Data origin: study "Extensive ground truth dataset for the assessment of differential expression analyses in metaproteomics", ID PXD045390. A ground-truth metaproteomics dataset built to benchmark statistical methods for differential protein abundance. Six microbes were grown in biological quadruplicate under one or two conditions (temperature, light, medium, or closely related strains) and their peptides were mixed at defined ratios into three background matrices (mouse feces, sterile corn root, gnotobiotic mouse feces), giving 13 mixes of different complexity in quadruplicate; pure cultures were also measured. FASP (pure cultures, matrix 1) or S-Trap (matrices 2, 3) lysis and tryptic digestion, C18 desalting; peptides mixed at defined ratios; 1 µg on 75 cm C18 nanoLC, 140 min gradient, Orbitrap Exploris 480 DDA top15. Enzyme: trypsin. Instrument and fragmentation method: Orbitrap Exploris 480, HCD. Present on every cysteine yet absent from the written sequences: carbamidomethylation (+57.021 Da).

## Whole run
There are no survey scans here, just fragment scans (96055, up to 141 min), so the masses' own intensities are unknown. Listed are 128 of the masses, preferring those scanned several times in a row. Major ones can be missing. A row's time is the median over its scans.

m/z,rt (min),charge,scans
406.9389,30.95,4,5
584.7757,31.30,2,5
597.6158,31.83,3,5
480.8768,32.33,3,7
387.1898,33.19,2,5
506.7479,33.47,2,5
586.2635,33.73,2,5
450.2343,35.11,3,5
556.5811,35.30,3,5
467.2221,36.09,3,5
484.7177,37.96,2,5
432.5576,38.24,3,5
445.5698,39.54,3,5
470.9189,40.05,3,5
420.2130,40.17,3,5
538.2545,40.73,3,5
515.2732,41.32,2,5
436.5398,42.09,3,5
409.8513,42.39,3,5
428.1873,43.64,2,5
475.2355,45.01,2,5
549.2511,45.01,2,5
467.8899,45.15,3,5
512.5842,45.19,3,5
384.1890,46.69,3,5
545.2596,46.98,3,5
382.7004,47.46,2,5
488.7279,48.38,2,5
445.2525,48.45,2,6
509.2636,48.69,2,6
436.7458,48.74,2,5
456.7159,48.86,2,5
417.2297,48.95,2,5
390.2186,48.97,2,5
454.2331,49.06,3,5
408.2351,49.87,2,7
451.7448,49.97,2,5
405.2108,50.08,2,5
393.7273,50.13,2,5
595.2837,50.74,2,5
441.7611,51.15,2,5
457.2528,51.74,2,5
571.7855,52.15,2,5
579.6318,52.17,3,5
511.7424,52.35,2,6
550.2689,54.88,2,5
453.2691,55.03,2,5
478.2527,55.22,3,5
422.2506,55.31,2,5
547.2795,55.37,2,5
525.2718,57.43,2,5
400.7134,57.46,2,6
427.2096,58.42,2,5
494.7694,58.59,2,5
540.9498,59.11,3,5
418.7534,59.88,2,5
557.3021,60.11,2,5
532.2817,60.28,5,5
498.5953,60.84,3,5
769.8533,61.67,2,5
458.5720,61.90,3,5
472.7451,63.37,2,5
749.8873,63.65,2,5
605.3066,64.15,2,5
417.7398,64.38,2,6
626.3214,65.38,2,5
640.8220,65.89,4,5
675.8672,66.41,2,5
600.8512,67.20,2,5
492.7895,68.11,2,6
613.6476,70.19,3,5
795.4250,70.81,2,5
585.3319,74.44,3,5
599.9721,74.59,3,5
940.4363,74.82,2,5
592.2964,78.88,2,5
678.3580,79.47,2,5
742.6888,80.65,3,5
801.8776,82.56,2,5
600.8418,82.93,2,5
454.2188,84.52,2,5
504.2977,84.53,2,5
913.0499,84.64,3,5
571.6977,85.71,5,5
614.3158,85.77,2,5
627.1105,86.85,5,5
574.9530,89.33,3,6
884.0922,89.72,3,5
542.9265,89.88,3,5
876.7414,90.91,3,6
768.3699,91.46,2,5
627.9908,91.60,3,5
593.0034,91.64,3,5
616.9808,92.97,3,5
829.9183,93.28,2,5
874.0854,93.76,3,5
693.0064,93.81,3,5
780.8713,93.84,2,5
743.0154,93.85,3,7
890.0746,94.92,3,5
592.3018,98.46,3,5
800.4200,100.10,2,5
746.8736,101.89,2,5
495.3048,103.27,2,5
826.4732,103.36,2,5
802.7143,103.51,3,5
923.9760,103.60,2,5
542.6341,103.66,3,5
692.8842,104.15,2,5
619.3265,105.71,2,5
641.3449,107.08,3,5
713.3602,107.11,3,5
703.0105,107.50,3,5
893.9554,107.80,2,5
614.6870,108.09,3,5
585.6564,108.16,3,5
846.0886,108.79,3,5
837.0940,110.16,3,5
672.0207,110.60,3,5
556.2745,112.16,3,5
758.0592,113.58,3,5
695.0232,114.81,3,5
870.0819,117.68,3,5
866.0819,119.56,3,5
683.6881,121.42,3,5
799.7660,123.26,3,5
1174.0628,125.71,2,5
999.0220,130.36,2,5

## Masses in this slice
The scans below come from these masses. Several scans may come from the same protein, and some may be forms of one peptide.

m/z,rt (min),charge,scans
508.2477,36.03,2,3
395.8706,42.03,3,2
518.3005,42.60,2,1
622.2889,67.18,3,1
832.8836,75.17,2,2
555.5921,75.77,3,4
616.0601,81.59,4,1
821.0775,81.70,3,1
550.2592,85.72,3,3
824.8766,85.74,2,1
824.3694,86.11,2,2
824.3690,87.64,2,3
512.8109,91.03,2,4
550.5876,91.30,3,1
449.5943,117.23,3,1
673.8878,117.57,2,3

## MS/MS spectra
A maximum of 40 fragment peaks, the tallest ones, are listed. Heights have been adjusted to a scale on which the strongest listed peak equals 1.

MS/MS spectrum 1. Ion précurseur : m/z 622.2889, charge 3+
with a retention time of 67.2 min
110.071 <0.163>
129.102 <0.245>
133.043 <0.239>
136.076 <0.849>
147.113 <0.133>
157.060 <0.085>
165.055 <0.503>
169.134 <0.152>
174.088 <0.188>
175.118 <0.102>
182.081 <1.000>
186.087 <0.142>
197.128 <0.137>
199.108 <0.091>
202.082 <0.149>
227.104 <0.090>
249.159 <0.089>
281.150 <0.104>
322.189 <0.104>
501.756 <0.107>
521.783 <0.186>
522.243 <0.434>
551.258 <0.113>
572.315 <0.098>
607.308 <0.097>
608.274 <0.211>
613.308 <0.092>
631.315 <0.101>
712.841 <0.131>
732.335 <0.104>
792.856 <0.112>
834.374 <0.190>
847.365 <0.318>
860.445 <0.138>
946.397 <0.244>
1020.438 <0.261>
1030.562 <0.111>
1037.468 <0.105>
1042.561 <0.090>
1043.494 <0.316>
Plausible peptides:
1. AIHDNGPEGEKLYCVY	99%
What each peak is:
110.071 <0.163> imm. H
129.102 <0.245> unassigned
133.043 <0.239> imm. C(cam)
136.076 <0.849> imm. Y
147.113 <0.133> unassigned
157.060 <0.085> unassigned
165.055 <0.503> unassigned
169.134 <0.152> unassigned
174.088 <0.188> unassigned
175.118 <0.102> unassigned
182.081 <1.000> y1
186.087 <0.142> unassigned
197.128 <0.137> unassigned
199.108 <0.091> int(PE-CO)
202.082 <0.149> unassigned
227.104 <0.090> int(PE)
249.159 <0.089> unassigned
281.150 <0.104> y2
322.189 <0.104> b3
501.756 <0.107> unassigned
521.783 <0.186> unassigned
522.243 <0.434> unassigned
551.258 <0.113> b5
572.315 <0.098> unassigned
607.308 <0.097> unassigned
608.274 <0.211> b6
613.308 <0.092> unassigned
631.315 <0.101> b12²⁺
712.841 <0.131> b13²⁺
732.335 <0.104> unassigned
792.856 <0.112> b14²⁺
834.374 <0.190> b8
847.365 <0.318> unassigned
860.445 <0.138> unassigned
946.397 <0.244> unassigned
1020.438 <0.261> b10
1030.562 <0.111> unassigned
1037.468 <0.105> unassigned
1042.561 <0.090> unassigned
1043.494 <0.316> unassigned

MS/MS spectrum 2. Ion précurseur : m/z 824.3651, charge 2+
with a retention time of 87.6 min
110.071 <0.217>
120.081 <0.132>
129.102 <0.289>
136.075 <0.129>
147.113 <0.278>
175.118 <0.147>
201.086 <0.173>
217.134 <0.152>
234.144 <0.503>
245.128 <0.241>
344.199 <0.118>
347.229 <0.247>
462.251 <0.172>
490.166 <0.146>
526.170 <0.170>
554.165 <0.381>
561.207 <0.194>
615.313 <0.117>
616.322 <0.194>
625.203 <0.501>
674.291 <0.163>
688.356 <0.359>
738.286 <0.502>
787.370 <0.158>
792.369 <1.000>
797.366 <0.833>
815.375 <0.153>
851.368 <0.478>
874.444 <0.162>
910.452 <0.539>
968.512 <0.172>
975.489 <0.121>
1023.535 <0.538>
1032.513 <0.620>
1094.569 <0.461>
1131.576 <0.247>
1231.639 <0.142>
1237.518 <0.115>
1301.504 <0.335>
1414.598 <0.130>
Plausible peptides:
1. DN(-nh3)GM(ox)HALIGYDDLSK	70%
What each peak is:
110.071 <0.217> imm. H
120.081 <0.132> unassigned
129.102 <0.289> y1-H2O
136.075 <0.129> imm. Y
147.113 <0.278> y1
175.118 <0.147> unassigned
201.086 <0.173> unassigned
217.134 <0.152> unassigned
234.144 <0.503> y2
245.128 <0.241> unassigned
344.199 <0.118> unassigned
347.229 <0.247> y3
462.251 <0.172> y4
490.166 <0.146> b5-CH4SO
526.170 <0.170> a5
554.165 <0.381> b5
561.207 <0.194> b6-CH4SO
615.313 <0.117> unassigned
616.322 <0.194> y11²⁺
625.203 <0.501> b6
674.291 <0.163> b7-CH4SO
688.356 <0.359> unassigned
738.286 <0.502> b7
787.370 <0.158> b8-CH4SO
792.369 <1.000> precursor-CH4SO²⁺
797.366 <0.833> y7
815.375 <0.153> unassigned
851.368 <0.478> b8
874.444 <0.162> unassigned
910.452 <0.539> y8
968.512 <0.172> unassigned
975.489 <0.121> unassigned
1023.535 <0.538> y9
1032.513 <0.620> unassigned
1094.569 <0.461> y10
1131.576 <0.247> unassigned
1231.639 <0.142> y11
1237.518 <0.115> b12-CH4SO
1301.504 <0.335> b12
1414.598 <0.130> b13

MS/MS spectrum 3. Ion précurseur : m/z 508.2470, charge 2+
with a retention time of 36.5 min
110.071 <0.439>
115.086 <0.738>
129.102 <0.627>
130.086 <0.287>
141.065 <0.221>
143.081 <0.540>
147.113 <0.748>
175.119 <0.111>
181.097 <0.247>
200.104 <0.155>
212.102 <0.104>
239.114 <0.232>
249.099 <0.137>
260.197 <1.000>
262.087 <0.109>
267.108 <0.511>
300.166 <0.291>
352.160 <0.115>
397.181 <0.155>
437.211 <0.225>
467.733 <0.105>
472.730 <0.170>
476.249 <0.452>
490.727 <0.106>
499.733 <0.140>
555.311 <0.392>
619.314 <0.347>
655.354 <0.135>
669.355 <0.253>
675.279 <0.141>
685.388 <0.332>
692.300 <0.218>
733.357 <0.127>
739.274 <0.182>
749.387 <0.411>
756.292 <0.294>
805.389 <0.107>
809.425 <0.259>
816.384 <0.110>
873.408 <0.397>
Plausible peptides:
1. HEPM(ox)STGLK	55%
What each peak is:
110.071 <0.439> imm. H
115.086 <0.738> unassigned
129.102 <0.627> y1-H2O
130.086 <0.287> y1-NH3
141.065 <0.221> unassigned
143.081 <0.540> unassigned
147.113 <0.748> y1
175.119 <0.111> unassigned
181.097 <0.247> unassigned
200.104 <0.155> unassigned
212.102 <0.104> unassigned
239.114 <0.232> a2
249.099 <0.137> b2-H2O
260.197 <1.000> y2
262.087 <0.109> unassigned
267.108 <0.511> b2
300.166 <0.291> unassigned
352.160 <0.115> unassigned
397.181 <0.155> unassigned
437.211 <0.225> unassigned
467.733 <0.105> unassigned
472.730 <0.170> unassigned
476.249 <0.452> precursor-CH4SO²⁺
490.727 <0.106> unassigned
499.733 <0.140> precursor-NH3²⁺
555.311 <0.392> unassigned
619.314 <0.347> unassigned
655.354 <0.135> unassigned
669.355 <0.253> unassigned
675.279 <0.141> unassigned
685.388 <0.332> y7-CH4SO
692.300 <0.218> b7-CH4SO
733.357 <0.127> unassigned
739.274 <0.182> unassigned
749.387 <0.411> y7
756.292 <0.294> b7
805.389 <0.107> unassigned
809.425 <0.259> unassigned
816.384 <0.110> unassigned
873.408 <0.397> unassigned

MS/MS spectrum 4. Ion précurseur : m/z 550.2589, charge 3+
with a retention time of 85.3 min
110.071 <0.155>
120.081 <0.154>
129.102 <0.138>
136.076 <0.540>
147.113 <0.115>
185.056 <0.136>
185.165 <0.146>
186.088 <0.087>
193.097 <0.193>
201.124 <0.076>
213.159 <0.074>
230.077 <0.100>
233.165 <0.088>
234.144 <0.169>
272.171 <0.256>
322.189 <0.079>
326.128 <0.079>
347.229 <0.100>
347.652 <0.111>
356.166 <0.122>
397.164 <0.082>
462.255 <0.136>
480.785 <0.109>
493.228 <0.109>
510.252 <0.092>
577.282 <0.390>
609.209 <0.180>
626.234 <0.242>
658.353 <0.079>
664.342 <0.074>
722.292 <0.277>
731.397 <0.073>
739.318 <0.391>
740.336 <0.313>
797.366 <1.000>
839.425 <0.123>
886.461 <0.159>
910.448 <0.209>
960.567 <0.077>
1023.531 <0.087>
Plausible peptides:
1. DNGMHALIGYDDLSK	99%
What each peak is:
110.071 <0.155> imm. H
120.081 <0.154> unassigned
129.102 <0.138> y1-H2O
136.076 <0.540> imm. Y
147.113 <0.115> y1
185.056 <0.136> unassigned
185.165 <0.146> unassigned
186.088 <0.087> unassigned
193.097 <0.193> unassigned
201.124 <0.076> int(LS)
213.159 <0.074> unassigned
230.077 <0.100> b2
233.165 <0.088> unassigned
234.144 <0.169> y2
272.171 <0.256> unassigned
322.189 <0.079> int(HAL)
326.128 <0.079> int(GMH)
347.229 <0.100> y3
347.652 <0.111> unassigned
356.166 <0.122> unassigned
397.164 <0.082> int(GMHA)
462.255 <0.136> y4
480.785 <0.109> unassigned
493.228 <0.109> unassigned
510.252 <0.092> unassigned
577.282 <0.390> y5
609.209 <0.180> b6-NH3
626.234 <0.242> b6
658.353 <0.079> unassigned
664.342 <0.074> unassigned
722.292 <0.277> b7-NH3
731.397 <0.073> unassigned
739.318 <0.391> b7
740.336 <0.313> unassigned
797.366 <1.000> y7
839.425 <0.123> unassigned
886.461 <0.159> unassigned
910.448 <0.209> y8
960.567 <0.077> unassigned
1023.531 <0.087> y9

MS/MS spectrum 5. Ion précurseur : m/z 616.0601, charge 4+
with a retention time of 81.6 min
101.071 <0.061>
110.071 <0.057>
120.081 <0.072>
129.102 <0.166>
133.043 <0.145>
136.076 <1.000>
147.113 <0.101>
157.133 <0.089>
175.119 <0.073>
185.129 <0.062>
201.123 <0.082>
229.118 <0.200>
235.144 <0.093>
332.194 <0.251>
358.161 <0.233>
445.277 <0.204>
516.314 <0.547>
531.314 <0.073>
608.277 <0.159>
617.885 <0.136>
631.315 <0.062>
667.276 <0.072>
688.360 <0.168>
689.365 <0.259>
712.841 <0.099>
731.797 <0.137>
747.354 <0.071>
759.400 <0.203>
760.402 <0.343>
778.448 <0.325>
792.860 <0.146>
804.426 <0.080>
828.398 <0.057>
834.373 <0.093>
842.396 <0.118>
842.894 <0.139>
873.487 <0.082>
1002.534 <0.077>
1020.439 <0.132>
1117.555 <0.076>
Relative to scan 1, the neutral mass is about 596.37 Da heavier. Recurring here: that scan's b6, b8, b10, b12²⁺, b13²⁺ and b14²⁺. Shifted by that mass: that scan's y1 to 778.448 (y7 here).
Plausible peptides:
1. AIHDNGPEGEKLYCVYVAIGQK	99%
What each peak is:
101.071 <0.061> imm. Q
110.071 <0.057> imm. H
120.081 <0.072> unassigned
129.102 <0.166> y1-H2O
133.043 <0.145> imm. C(cam)
136.076 <1.000> imm. Y
147.113 <0.101> y1
157.133 <0.089> a2
175.119 <0.073> unassigned
185.129 <0.062> b2
201.123 <0.082> unassigned
229.118 <0.200> unassigned
235.144 <0.093> unassigned
332.194 <0.251> y3
358.161 <0.233> unassigned
445.277 <0.204> y4
516.314 <0.547> y5
531.314 <0.073> unassigned
608.277 <0.159> b6
617.885 <0.136> unassigned
631.315 <0.062> b12²⁺
667.276 <0.072> unassigned
688.360 <0.168> unassigned
689.365 <0.259> unassigned
712.841 <0.099> b13²⁺
731.797 <0.137> unassigned
747.354 <0.071> unassigned
759.400 <0.203> unassigned
760.402 <0.343> unassigned
778.448 <0.325> y7
792.860 <0.146> b14²⁺
804.426 <0.080> unassigned
828.398 <0.057> unassigned
834.373 <0.093> b8
842.396 <0.118> b15²⁺
842.894 <0.139> b15²⁺ isotope
873.487 <0.082> unassigned
1002.534 <0.077> unassigned
1020.439 <0.132> b10
1117.555 <0.076> unassigned

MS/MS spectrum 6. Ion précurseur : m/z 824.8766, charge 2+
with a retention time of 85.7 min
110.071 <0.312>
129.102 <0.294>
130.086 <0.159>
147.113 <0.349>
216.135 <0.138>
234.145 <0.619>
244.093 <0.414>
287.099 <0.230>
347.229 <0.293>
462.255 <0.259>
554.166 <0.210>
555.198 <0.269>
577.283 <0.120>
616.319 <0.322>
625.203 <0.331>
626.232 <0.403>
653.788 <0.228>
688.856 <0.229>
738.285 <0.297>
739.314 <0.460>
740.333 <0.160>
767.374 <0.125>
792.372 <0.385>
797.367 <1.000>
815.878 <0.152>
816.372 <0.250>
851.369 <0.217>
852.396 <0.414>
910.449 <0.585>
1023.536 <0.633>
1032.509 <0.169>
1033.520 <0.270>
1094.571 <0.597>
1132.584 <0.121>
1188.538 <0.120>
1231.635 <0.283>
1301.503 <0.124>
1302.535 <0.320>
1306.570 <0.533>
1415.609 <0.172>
Same neutral mass as scan 4, in a different charge state and at about the same time. Recurring here: that scan's y1, y2, y3, y4, y5, y7, y8 and y9.
Plausible peptides:
1. DNGMHALIGYDDLSK	90%
What each peak is:
110.071 <0.312> imm. H
129.102 <0.294> y1-H2O
130.086 <0.159> y1-NH3
147.113 <0.349> y1
216.135 <0.138> y2-H2O
234.145 <0.619> y2
244.093 <0.414> unassigned
287.099 <0.230> b3
347.229 <0.293> y3
462.255 <0.259> y4
554.166 <0.210> unassigned
555.198 <0.269> b5
577.283 <0.120> y5
616.319 <0.322> y11²⁺
625.203 <0.331> unassigned
626.232 <0.403> b6
653.788 <0.228> unassigned
688.856 <0.229> unassigned
738.285 <0.297> unassigned
739.314 <0.460> b7
740.333 <0.160> unassigned
767.374 <0.125> y14²⁺
792.372 <0.385> unassigned
797.367 <1.000> y7
815.878 <0.152> precursor-H2O²⁺
816.372 <0.250> precursor-NH3²⁺
851.369 <0.217> unassigned
852.396 <0.414> b8
910.449 <0.585> y8
1023.536 <0.633> y9
1032.509 <0.169> unassigned
1033.520 <0.270> unassigned
1094.571 <0.597> y10
1132.584 <0.121> unassigned
1188.538 <0.120> unassigned
1231.635 <0.283> y11
1301.503 <0.124> unassigned
1302.535 <0.320> b12
1306.570 <0.533> unassigned
1415.609 <0.172> b13

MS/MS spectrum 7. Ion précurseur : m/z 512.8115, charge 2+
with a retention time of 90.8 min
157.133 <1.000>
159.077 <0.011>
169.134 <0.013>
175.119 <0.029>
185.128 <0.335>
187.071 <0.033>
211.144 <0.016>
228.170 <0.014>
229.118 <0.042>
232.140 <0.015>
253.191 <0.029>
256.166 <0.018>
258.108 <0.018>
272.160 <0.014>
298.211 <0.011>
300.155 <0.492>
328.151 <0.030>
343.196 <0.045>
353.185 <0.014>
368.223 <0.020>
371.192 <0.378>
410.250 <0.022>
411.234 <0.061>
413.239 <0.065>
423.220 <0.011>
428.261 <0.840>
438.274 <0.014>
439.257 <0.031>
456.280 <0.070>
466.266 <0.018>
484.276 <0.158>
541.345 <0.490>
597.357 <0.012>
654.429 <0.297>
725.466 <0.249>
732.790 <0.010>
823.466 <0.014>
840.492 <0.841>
Plausible peptides:
1. AIDALIPVGR	99%
What each peak is:
157.133 <1.000> a2
159.077 <0.011> int(DA-CO)
169.134 <0.013> unassigned
175.119 <0.029> y1
185.128 <0.335> b2
187.071 <0.033> int(DA)
211.144 <0.016> int(IP)
228.170 <0.014> unassigned
229.118 <0.042> int(ID)
232.140 <0.015> y2
253.191 <0.029> unassigned
256.166 <0.018> unassigned
258.108 <0.018> unassigned
272.160 <0.014> a3
298.211 <0.011> int(ALI)
300.155 <0.492> b3
328.151 <0.030> unassigned
343.196 <0.045> a4
353.185 <0.014> b4-H2O
368.223 <0.020> unassigned
371.192 <0.378> b4
410.250 <0.022> y4-H2O
411.234 <0.061> y4-NH3
413.239 <0.065> int(IDAL)
423.220 <0.011> unassigned
428.261 <0.840> y4
438.274 <0.014> unassigned
439.257 <0.031> unassigned
456.280 <0.070> a5
466.266 <0.018> b5-H2O
484.276 <0.158> b5
541.345 <0.490> y5
597.357 <0.012> b6
654.429 <0.297> y6
725.466 <0.249> y7
732.790 <0.010> unassigned
823.466 <0.014> y8-NH3
840.492 <0.841> y8

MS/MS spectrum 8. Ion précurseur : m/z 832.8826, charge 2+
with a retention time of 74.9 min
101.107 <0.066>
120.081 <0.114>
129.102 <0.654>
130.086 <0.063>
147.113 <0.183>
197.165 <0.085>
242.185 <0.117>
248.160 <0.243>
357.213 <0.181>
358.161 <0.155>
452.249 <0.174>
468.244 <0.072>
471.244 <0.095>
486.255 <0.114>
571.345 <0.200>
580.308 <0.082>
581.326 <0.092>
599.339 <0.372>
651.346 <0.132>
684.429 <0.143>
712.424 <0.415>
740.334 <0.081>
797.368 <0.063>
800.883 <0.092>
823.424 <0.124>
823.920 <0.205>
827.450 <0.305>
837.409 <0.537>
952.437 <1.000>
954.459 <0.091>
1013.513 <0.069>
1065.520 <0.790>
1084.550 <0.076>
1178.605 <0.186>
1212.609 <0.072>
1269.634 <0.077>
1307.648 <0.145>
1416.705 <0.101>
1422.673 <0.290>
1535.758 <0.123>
Plausible peptides:
1. DNGM(ox)HALIGYDDLSK	60%
What each peak is:
101.107 <0.066> imm. K
120.081 <0.114> unassigned
129.102 <0.654> y1-H2O
130.086 <0.063> y1-NH3
147.113 <0.183> y1
197.165 <0.085> unassigned
242.185 <0.117> unassigned
248.160 <0.243> unassigned
357.213 <0.181> unassigned
358.161 <0.155> unassigned
452.249 <0.174> unassigned
468.244 <0.072> unassigned
471.244 <0.095> unassigned
486.255 <0.114> unassigned
571.345 <0.200> unassigned
580.308 <0.082> unassigned
581.326 <0.092> unassigned
599.339 <0.372> unassigned
651.346 <0.132> unassigned
684.429 <0.143> unassigned
712.424 <0.415> unassigned
740.334 <0.081> y6
797.368 <0.063> y7
800.883 <0.092> precursor-CH4SO²⁺
823.424 <0.124> unassigned
823.920 <0.205> unassigned
827.450 <0.305> unassigned
837.409 <0.537> unassigned
952.437 <1.000> unassigned
954.459 <0.091> unassigned
1013.513 <0.069> unassigned
1065.520 <0.790> unassigned
1084.550 <0.076> unassigned
1178.605 <0.186> unassigned
1212.609 <0.072> unassigned
1269.634 <0.077> unassigned
1307.648 <0.145> unassigned
1416.705 <0.101> unassigned
1422.673 <0.290> unassigned
1535.758 <0.123> unassigned

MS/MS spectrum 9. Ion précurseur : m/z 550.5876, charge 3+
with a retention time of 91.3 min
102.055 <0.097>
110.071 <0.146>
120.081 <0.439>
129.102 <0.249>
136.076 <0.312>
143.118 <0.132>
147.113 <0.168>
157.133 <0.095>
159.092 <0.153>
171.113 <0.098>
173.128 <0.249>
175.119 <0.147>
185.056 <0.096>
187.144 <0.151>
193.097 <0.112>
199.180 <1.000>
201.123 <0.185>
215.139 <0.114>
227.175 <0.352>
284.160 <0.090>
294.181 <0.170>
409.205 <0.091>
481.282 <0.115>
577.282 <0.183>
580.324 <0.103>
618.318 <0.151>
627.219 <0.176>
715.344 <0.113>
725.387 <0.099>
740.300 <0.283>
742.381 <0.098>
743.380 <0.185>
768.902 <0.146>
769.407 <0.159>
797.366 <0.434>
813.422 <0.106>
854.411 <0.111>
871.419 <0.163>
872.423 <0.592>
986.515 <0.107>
Compared with scan 4, the neutral mass is about 0.99 Da heavier. Recurring here: that scan's y1, y5 and y7. Shifted by that mass: that scan's b6 to 627.219, b7 to 740.300.
Plausible peptides:
1. DN(deam)GMHALIGYDDLSK	85%
What each peak is:
102.055 <0.097> unassigned
110.071 <0.146> imm. H
120.081 <0.439> unassigned
129.102 <0.249> y1-H2O
136.076 <0.312> imm. Y
143.118 <0.132> unassigned
147.113 <0.168> y1
157.133 <0.095> unassigned
159.092 <0.153> unassigned
171.113 <0.098> unassigned
173.128 <0.249> unassigned
175.119 <0.147> unassigned
185.056 <0.096> unassigned
187.144 <0.151> unassigned
193.097 <0.112> unassigned
199.180 <1.000> unassigned
201.123 <0.185> unassigned
215.139 <0.114> unassigned
227.175 <0.352> unassigned
284.160 <0.090> unassigned
294.181 <0.170> unassigned
409.205 <0.091> unassigned
481.282 <0.115> unassigned
577.282 <0.183> y5
580.324 <0.103> unassigned
618.318 <0.151> unassigned
627.219 <0.176> b6
715.344 <0.113> unassigned
725.387 <0.099> unassigned
740.300 <0.283> b7
742.381 <0.098> unassigned
743.380 <0.185> unassigned
768.902 <0.146> unassigned
769.407 <0.159> unassigned
797.366 <0.434> y7
813.422 <0.106> unassigned
854.411 <0.111> unassigned
871.419 <0.163> unassigned
872.423 <0.592> unassigned
986.515 <0.107> unassigned

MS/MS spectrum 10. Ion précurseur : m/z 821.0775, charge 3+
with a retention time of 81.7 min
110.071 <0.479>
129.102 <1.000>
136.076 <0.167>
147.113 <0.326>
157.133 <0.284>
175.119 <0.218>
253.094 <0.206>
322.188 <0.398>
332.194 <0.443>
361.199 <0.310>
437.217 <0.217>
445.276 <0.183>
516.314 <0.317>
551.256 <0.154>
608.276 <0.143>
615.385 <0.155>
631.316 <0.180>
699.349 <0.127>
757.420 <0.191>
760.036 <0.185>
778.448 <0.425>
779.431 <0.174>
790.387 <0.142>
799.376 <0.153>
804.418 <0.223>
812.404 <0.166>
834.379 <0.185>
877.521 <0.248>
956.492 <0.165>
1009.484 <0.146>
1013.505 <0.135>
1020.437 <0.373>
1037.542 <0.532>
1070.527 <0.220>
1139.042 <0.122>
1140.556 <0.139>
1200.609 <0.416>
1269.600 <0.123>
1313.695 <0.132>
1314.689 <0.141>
Same neutral mass as scan 5, in a different charge state and at about the same time. The peaks in common include that scan's b8, b10, b12²⁺, y1, y3, y4, y5 and y7.
Plausible peptides:
1. AIHDNGPEGEKLYCVYVAIGQK	99%
What each peak is:
110.071 <0.479> imm. H
129.102 <1.000> y1-H2O
136.076 <0.167> imm. Y
147.113 <0.326> y1
157.133 <0.284> a2
175.119 <0.218> unassigned
253.094 <0.206> int(HD)
322.188 <0.398> b3
332.194 <0.443> y3
361.199 <0.310> unassigned
437.217 <0.217> b4
445.276 <0.183> y4
516.314 <0.317> y5
551.256 <0.154> b5
608.276 <0.143> b6
615.385 <0.155> y6
631.316 <0.180> b12²⁺
699.349 <0.127> unassigned
757.420 <0.191> unassigned
760.036 <0.185> unassigned
778.448 <0.425> y7
779.431 <0.174> unassigned
790.387 <0.142> unassigned
799.376 <0.153> unassigned
804.418 <0.223> unassigned
812.404 <0.166> unassigned
834.379 <0.185> b8
877.521 <0.248> y8
956.492 <0.165> unassigned
1009.484 <0.146> unassigned
1013.505 <0.135> unassigned
1020.437 <0.373> b10
1037.542 <0.532> y9
1070.527 <0.220> y19²⁺
1139.042 <0.122> y20²⁺
1140.556 <0.139> unassigned
1200.609 <0.416> y10
1269.600 <0.123> unassigned
1313.695 <0.132> y11
1314.689 <0.141> y11 isotope

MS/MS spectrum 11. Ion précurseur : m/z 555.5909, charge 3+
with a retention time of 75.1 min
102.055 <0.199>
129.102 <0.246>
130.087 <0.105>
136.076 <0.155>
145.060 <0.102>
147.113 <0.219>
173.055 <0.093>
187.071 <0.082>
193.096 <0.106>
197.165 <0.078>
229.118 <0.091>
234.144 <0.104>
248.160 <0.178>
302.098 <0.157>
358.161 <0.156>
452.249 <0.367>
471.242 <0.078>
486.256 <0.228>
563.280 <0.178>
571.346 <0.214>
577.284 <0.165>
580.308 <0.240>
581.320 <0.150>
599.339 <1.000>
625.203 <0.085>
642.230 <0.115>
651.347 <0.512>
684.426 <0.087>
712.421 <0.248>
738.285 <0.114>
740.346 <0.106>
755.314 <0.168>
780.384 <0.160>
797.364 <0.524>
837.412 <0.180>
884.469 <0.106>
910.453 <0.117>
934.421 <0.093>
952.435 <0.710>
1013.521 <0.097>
Compared with scan 4, this peptide measures about 16.00 Da heavier. Shared peaks include that scan's y1, y2, y5, y7 and y8. Moved by the same mass: scan 4's b6 to 642.230, b7 to 755.314.
Plausible peptides:
1. DNGM(ox)HALIGYDDLSK	98%
What each peak is:
102.055 <0.199> unassigned
129.102 <0.246> y1-H2O
130.087 <0.105> y1-NH3
136.076 <0.155> imm. Y
145.060 <0.102> unassigned
147.113 <0.219> y1
173.055 <0.093> unassigned
187.071 <0.082> unassigned
193.096 <0.106> unassigned
197.165 <0.078> unassigned
229.118 <0.091> unassigned
234.144 <0.104> y2
248.160 <0.178> unassigned
302.098 <0.157> unassigned
358.161 <0.156> unassigned
452.249 <0.367> unassigned
471.242 <0.078> unassigned
486.256 <0.228> unassigned
563.280 <0.178> unassigned
571.346 <0.214> unassigned
577.284 <0.165> y5
580.308 <0.240> unassigned
581.320 <0.150> unassigned
599.339 <1.000> unassigned
625.203 <0.085> b6-NH3
642.230 <0.115> b6
651.347 <0.512> unassigned
684.426 <0.087> unassigned
712.421 <0.248> unassigned
738.285 <0.114> b7-NH3
740.346 <0.106> y6
755.314 <0.168> b7
780.384 <0.160> unassigned
797.364 <0.524> y7
837.412 <0.180> unassigned
884.469 <0.106> unassigned
910.453 <0.117> y8
934.421 <0.093> unassigned
952.435 <0.710> unassigned
1013.521 <0.097> unassigned
Likely interfering peptide: KLDEILNGEAQGFTK/3 at m/z 554.96, with y2 248.160, y4 452.249, b4 486.256, y5 580.308, b5 599.339, y6 651.347, b6 712.421, y7 780.384, y8 837.412

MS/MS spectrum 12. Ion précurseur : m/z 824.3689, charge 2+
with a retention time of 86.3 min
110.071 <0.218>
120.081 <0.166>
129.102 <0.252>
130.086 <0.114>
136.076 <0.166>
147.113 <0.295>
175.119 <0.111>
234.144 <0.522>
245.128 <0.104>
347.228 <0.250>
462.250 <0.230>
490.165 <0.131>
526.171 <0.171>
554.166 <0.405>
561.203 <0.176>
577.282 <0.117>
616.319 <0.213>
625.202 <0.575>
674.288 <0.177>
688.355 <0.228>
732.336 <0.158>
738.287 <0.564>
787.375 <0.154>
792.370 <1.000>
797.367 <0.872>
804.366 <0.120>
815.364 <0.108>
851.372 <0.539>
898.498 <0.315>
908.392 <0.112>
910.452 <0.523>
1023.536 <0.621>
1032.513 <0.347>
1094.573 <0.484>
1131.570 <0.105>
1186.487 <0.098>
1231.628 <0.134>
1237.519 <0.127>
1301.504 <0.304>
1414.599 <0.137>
Against scan 11, the neutral mass is about 17.03 Da lighter. Recurring here: scan 11's y1, y2, y5, y7 and y8. Shifted by that mass: scan 11's b6 to 625.202, b7 to 738.287.
Plausible peptides:
1. DN(-nh3)GM(ox)HALIGYDDLSK	70%
What each peak is:
110.071 <0.218> imm. H
120.081 <0.166> unassigned
129.102 <0.252> y1-H2O
130.086 <0.114> y1-NH3
136.076 <0.166> imm. Y
147.113 <0.295> y1
175.119 <0.111> unassigned
234.144 <0.522> y2
245.128 <0.104> unassigned
347.228 <0.250> y3
462.250 <0.230> unassigned
490.165 <0.131> b5-CH4SO
526.171 <0.171> a5
554.166 <0.405> b5
561.203 <0.176> b6-CH4SO
577.282 <0.117> y5
616.319 <0.213> y11²⁺
625.202 <0.575> b6
674.288 <0.177> b7-CH4SO
688.355 <0.228> unassigned
732.336 <0.158> unassigned
738.287 <0.564> b7
787.375 <0.154> b8-CH4SO
792.370 <1.000> precursor-CH4SO²⁺
797.367 <0.872> y7
804.366 <0.120> unassigned
815.364 <0.108> precursor-H2O²⁺
851.372 <0.539> b8
898.498 <0.315> unassigned
908.392 <0.112> b9
910.452 <0.523> y8
1023.536 <0.621> y9
1032.513 <0.347> unassigned
1094.573 <0.484> y10
1131.570 <0.105> unassigned
1186.487 <0.098> b11
1231.628 <0.134> y11
1237.519 <0.127> b12-CH4SO
1301.504 <0.304> b12
1414.599 <0.137> b13

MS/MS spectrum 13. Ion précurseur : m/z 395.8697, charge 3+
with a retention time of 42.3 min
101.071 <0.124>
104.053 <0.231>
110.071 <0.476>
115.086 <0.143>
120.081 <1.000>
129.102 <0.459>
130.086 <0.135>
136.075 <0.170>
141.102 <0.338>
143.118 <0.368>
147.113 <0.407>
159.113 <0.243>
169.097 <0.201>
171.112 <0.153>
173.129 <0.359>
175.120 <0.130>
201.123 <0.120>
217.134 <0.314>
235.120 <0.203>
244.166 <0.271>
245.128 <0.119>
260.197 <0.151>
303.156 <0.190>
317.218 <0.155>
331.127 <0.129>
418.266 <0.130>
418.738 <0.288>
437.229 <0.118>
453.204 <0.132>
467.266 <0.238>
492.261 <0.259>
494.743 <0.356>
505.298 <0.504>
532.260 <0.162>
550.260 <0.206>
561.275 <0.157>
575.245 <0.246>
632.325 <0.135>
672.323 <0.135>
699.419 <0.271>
Plausible peptides:
1. SVHEPMSTGLK	99%
What each peak is:
101.071 <0.124> unassigned
104.053 <0.231> imm. M
110.071 <0.476> imm. H
115.086 <0.143> unassigned
120.081 <1.000> unassigned
129.102 <0.459> y1-H2O
130.086 <0.135> y1-NH3
136.075 <0.170> unassigned
141.102 <0.338> unassigned
143.118 <0.368> unassigned
147.113 <0.407> y1
159.113 <0.243> y3²⁺
169.097 <0.201> b2-H2O
171.112 <0.153> unassigned
173.129 <0.359> unassigned
175.120 <0.130> unassigned
201.123 <0.120> y4-NH3²⁺
217.134 <0.314> unassigned
235.120 <0.203> unassigned
244.166 <0.271> unassigned
245.128 <0.119> unassigned
260.197 <0.151> y2
303.156 <0.190> unassigned
317.218 <0.155> y3
331.127 <0.129> unassigned
418.266 <0.130> y4
418.738 <0.288> unassigned
437.229 <0.118> unassigned
453.204 <0.132> b4
467.266 <0.238> unassigned
492.261 <0.259> unassigned
494.743 <0.356> unassigned
505.298 <0.504> y5
532.260 <0.162> unassigned
550.260 <0.206> b5
561.275 <0.157> unassigned
575.245 <0.246> unassigned
632.325 <0.135> unassigned
672.323 <0.135> unassigned
699.419 <0.271> unassigned

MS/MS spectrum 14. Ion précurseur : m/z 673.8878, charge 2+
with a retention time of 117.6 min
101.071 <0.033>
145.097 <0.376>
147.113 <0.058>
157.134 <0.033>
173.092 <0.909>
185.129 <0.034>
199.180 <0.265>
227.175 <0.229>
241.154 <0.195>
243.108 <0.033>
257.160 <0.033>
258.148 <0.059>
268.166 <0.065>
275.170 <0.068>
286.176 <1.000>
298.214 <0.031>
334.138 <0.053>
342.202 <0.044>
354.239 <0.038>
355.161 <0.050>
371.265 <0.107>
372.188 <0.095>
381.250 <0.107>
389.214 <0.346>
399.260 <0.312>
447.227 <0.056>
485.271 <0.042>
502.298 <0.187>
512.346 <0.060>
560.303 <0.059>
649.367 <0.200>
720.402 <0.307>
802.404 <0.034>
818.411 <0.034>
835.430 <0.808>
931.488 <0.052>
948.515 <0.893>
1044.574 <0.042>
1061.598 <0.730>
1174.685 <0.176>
Plausible peptides:
1. TAILLDAFLNQK	99%
What each peak is:
101.071 <0.033> imm. Q
145.097 <0.376> a2
147.113 <0.058> y1
157.134 <0.033> int(AI-CO)
173.092 <0.909> b2
185.129 <0.034> int(AI)
199.180 <0.265> int(IL-CO)
227.175 <0.229> int(IL)
241.154 <0.195> unassigned
243.108 <0.033> int(NQ)
257.160 <0.033> y2-H2O
258.148 <0.059> unassigned
268.166 <0.065> b3-H2O
275.170 <0.068> y2
286.176 <1.000> b3
298.214 <0.031> int(AIL)
334.138 <0.053> int(DAF)
342.202 <0.044> int(LLD)
354.239 <0.038> unassigned
355.161 <0.050> unassigned
371.265 <0.107> a4
372.188 <0.095> y3-NH3
381.250 <0.107> b4-H2O
389.214 <0.346> y3
399.260 <0.312> b4
447.227 <0.056> unassigned
485.271 <0.042> y4-NH3
502.298 <0.187> y4
512.346 <0.060> b5
560.303 <0.059> unassigned
649.367 <0.200> y5
720.402 <0.307> y6
802.404 <0.034> unassigned
818.411 <0.034> y7-NH3
835.430 <0.808> y7
931.488 <0.052> y8-NH3
948.515 <0.893> y8
1044.574 <0.042> y9-NH3
1061.598 <0.730> y9
1174.685 <0.176> y10

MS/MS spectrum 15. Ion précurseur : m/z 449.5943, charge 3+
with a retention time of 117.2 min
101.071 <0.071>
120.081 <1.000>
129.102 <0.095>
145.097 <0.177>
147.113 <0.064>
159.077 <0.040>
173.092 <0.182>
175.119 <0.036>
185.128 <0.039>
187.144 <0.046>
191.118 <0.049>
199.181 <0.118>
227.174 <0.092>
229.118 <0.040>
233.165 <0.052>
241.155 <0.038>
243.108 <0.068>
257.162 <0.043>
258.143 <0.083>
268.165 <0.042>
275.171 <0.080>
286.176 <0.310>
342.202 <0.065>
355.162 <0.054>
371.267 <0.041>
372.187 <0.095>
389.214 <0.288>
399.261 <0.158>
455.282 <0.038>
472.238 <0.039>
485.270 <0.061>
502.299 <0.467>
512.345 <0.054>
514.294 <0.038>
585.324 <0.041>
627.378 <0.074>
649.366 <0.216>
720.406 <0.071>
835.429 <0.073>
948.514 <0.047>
Same neutral mass as scan 14, at another charge and at about the same time. Shared peaks include that scan's y1, y2, y3, y4, y5, y6, y7 and y8.
Plausible peptides:
1. TAILLDAFLNQK	99%
What each peak is:
101.071 <0.071> imm. Q
120.081 <1.000> imm. F
129.102 <0.095> y1-H2O
145.097 <0.177> a2
147.113 <0.064> y1
159.077 <0.040> unassigned
173.092 <0.182> b2
175.119 <0.036> unassigned
185.128 <0.039> int(AI)
187.144 <0.046> unassigned
191.118 <0.049> unassigned
199.181 <0.118> int(IL-CO)
227.174 <0.092> int(IL)
229.118 <0.040> int(LD)
233.165 <0.052> unassigned
241.155 <0.038> unassigned
243.108 <0.068> int(NQ)
257.162 <0.043> y2-H2O
258.143 <0.083> y2-NH3
268.165 <0.042> b3-H2O
275.171 <0.080> y2
286.176 <0.310> b3
342.202 <0.065> int(LLD)
355.162 <0.054> unassigned
371.267 <0.041> a4
372.187 <0.095> y3-NH3
389.214 <0.288> y3
399.261 <0.158> b4
455.282 <0.038> unassigned
472.238 <0.039> unassigned
485.270 <0.061> y4-NH3
502.299 <0.467> y4
512.345 <0.054> b5
514.294 <0.038> unassigned
585.324 <0.041> unassigned
627.378 <0.074> b6
649.366 <0.216> y5
720.406 <0.071> y6
835.429 <0.073> y7
948.514 <0.047> y8

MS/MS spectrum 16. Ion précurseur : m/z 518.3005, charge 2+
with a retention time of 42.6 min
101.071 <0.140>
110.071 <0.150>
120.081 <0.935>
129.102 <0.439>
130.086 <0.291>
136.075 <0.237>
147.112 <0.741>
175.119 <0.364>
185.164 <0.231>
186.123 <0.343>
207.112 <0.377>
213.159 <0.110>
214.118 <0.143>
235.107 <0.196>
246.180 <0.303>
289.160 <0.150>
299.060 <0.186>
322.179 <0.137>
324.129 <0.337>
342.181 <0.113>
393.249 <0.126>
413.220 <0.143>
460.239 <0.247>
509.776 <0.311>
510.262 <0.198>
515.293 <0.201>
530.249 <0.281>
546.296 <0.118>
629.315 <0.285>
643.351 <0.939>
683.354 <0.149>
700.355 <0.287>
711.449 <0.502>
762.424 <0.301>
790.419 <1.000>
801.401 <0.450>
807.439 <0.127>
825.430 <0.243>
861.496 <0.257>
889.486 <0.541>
Plausible peptides:
1. RSTVAQFVK	99%
What each peak is:
101.071 <0.140> imm. Q
110.071 <0.150> unassigned
120.081 <0.935> imm. F
129.102 <0.439> y1-H2O
130.086 <0.291> y1-NH3
136.075 <0.237> unassigned
147.112 <0.741> y1
175.119 <0.364> unassigned
185.164 <0.231> unassigned
186.123 <0.343> unassigned
207.112 <0.377> unassigned
213.159 <0.110> unassigned
214.118 <0.143> b4-NH3²⁺
235.107 <0.196> unassigned
246.180 <0.303> y2
289.160 <0.150> unassigned
299.060 <0.186> unassigned
322.179 <0.137> b6²⁺
324.129 <0.337> unassigned
342.181 <0.113> unassigned
393.249 <0.126> y3
413.220 <0.143> unassigned
460.239 <0.247> unassigned
509.776 <0.311> unassigned
510.262 <0.198> unassigned
515.293 <0.201> b5
530.249 <0.281> unassigned
546.296 <0.118> unassigned
629.315 <0.285> unassigned
643.351 <0.939> b6
683.354 <0.149> unassigned
700.355 <0.287> unassigned
711.449 <0.502> unassigned
762.424 <0.301> a7
790.419 <1.000> b7
801.401 <0.450> unassigned
807.439 <0.127> unassigned
825.430 <0.243> unassigned
861.496 <0.257> a8
889.486 <0.541> b8

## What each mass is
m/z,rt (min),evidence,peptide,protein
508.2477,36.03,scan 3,HEPM(ox)STGLK (uncertain),"atpA, if the peptide is right"
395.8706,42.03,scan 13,SVHEPMSTGLK,atpA
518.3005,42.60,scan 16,RSTVAQFVK,atpA
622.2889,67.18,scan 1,AIHDNGPEGEKLYCVY,atpA
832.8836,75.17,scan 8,DNGM(ox)HALIGYDDLSK (uncertain),"atpA, if the peptide is right"
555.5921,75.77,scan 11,DNGM(ox)HALIGYDDLSK,atpA
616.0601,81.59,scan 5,AIHDNGPEGEKLYCVYVAIGQK,atpA
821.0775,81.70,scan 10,AIHDNGPEGEKLYCVYVAIGQK,atpA
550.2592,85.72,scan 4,DNGMHALIGYDDLSK,atpA
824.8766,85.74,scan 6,DNGMHALIGYDDLSK,atpA
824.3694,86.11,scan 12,DN(-nh3)GM(ox)HALIGYDDLSK (uncertain),"atpA, if the peptide is right"
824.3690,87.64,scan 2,DN(-nh3)GM(ox)HALIGYDDLSK (uncertain),"atpA, if the peptide is right"
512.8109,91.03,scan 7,AIDALIPVGR,atpA
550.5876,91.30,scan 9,DN(deam)GMHALIGYDDLSK,atpA
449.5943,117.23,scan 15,TAILLDAFLNQK,atpA
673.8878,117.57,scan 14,TAILLDAFLNQK,atpA

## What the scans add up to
- Scans 1, 4, 5, 6, 7, 9, 10, 11, 13, 14, 15 and 16: 7 peptides of ATP synthase subunit alpha (atpA, Q1MAZ0, Rhizobium johnstonii). These scans cover residues 141-161, 176-218 and 259-273 of its 509 residues. Scans 2, 3, 8 and 12 may belong here too.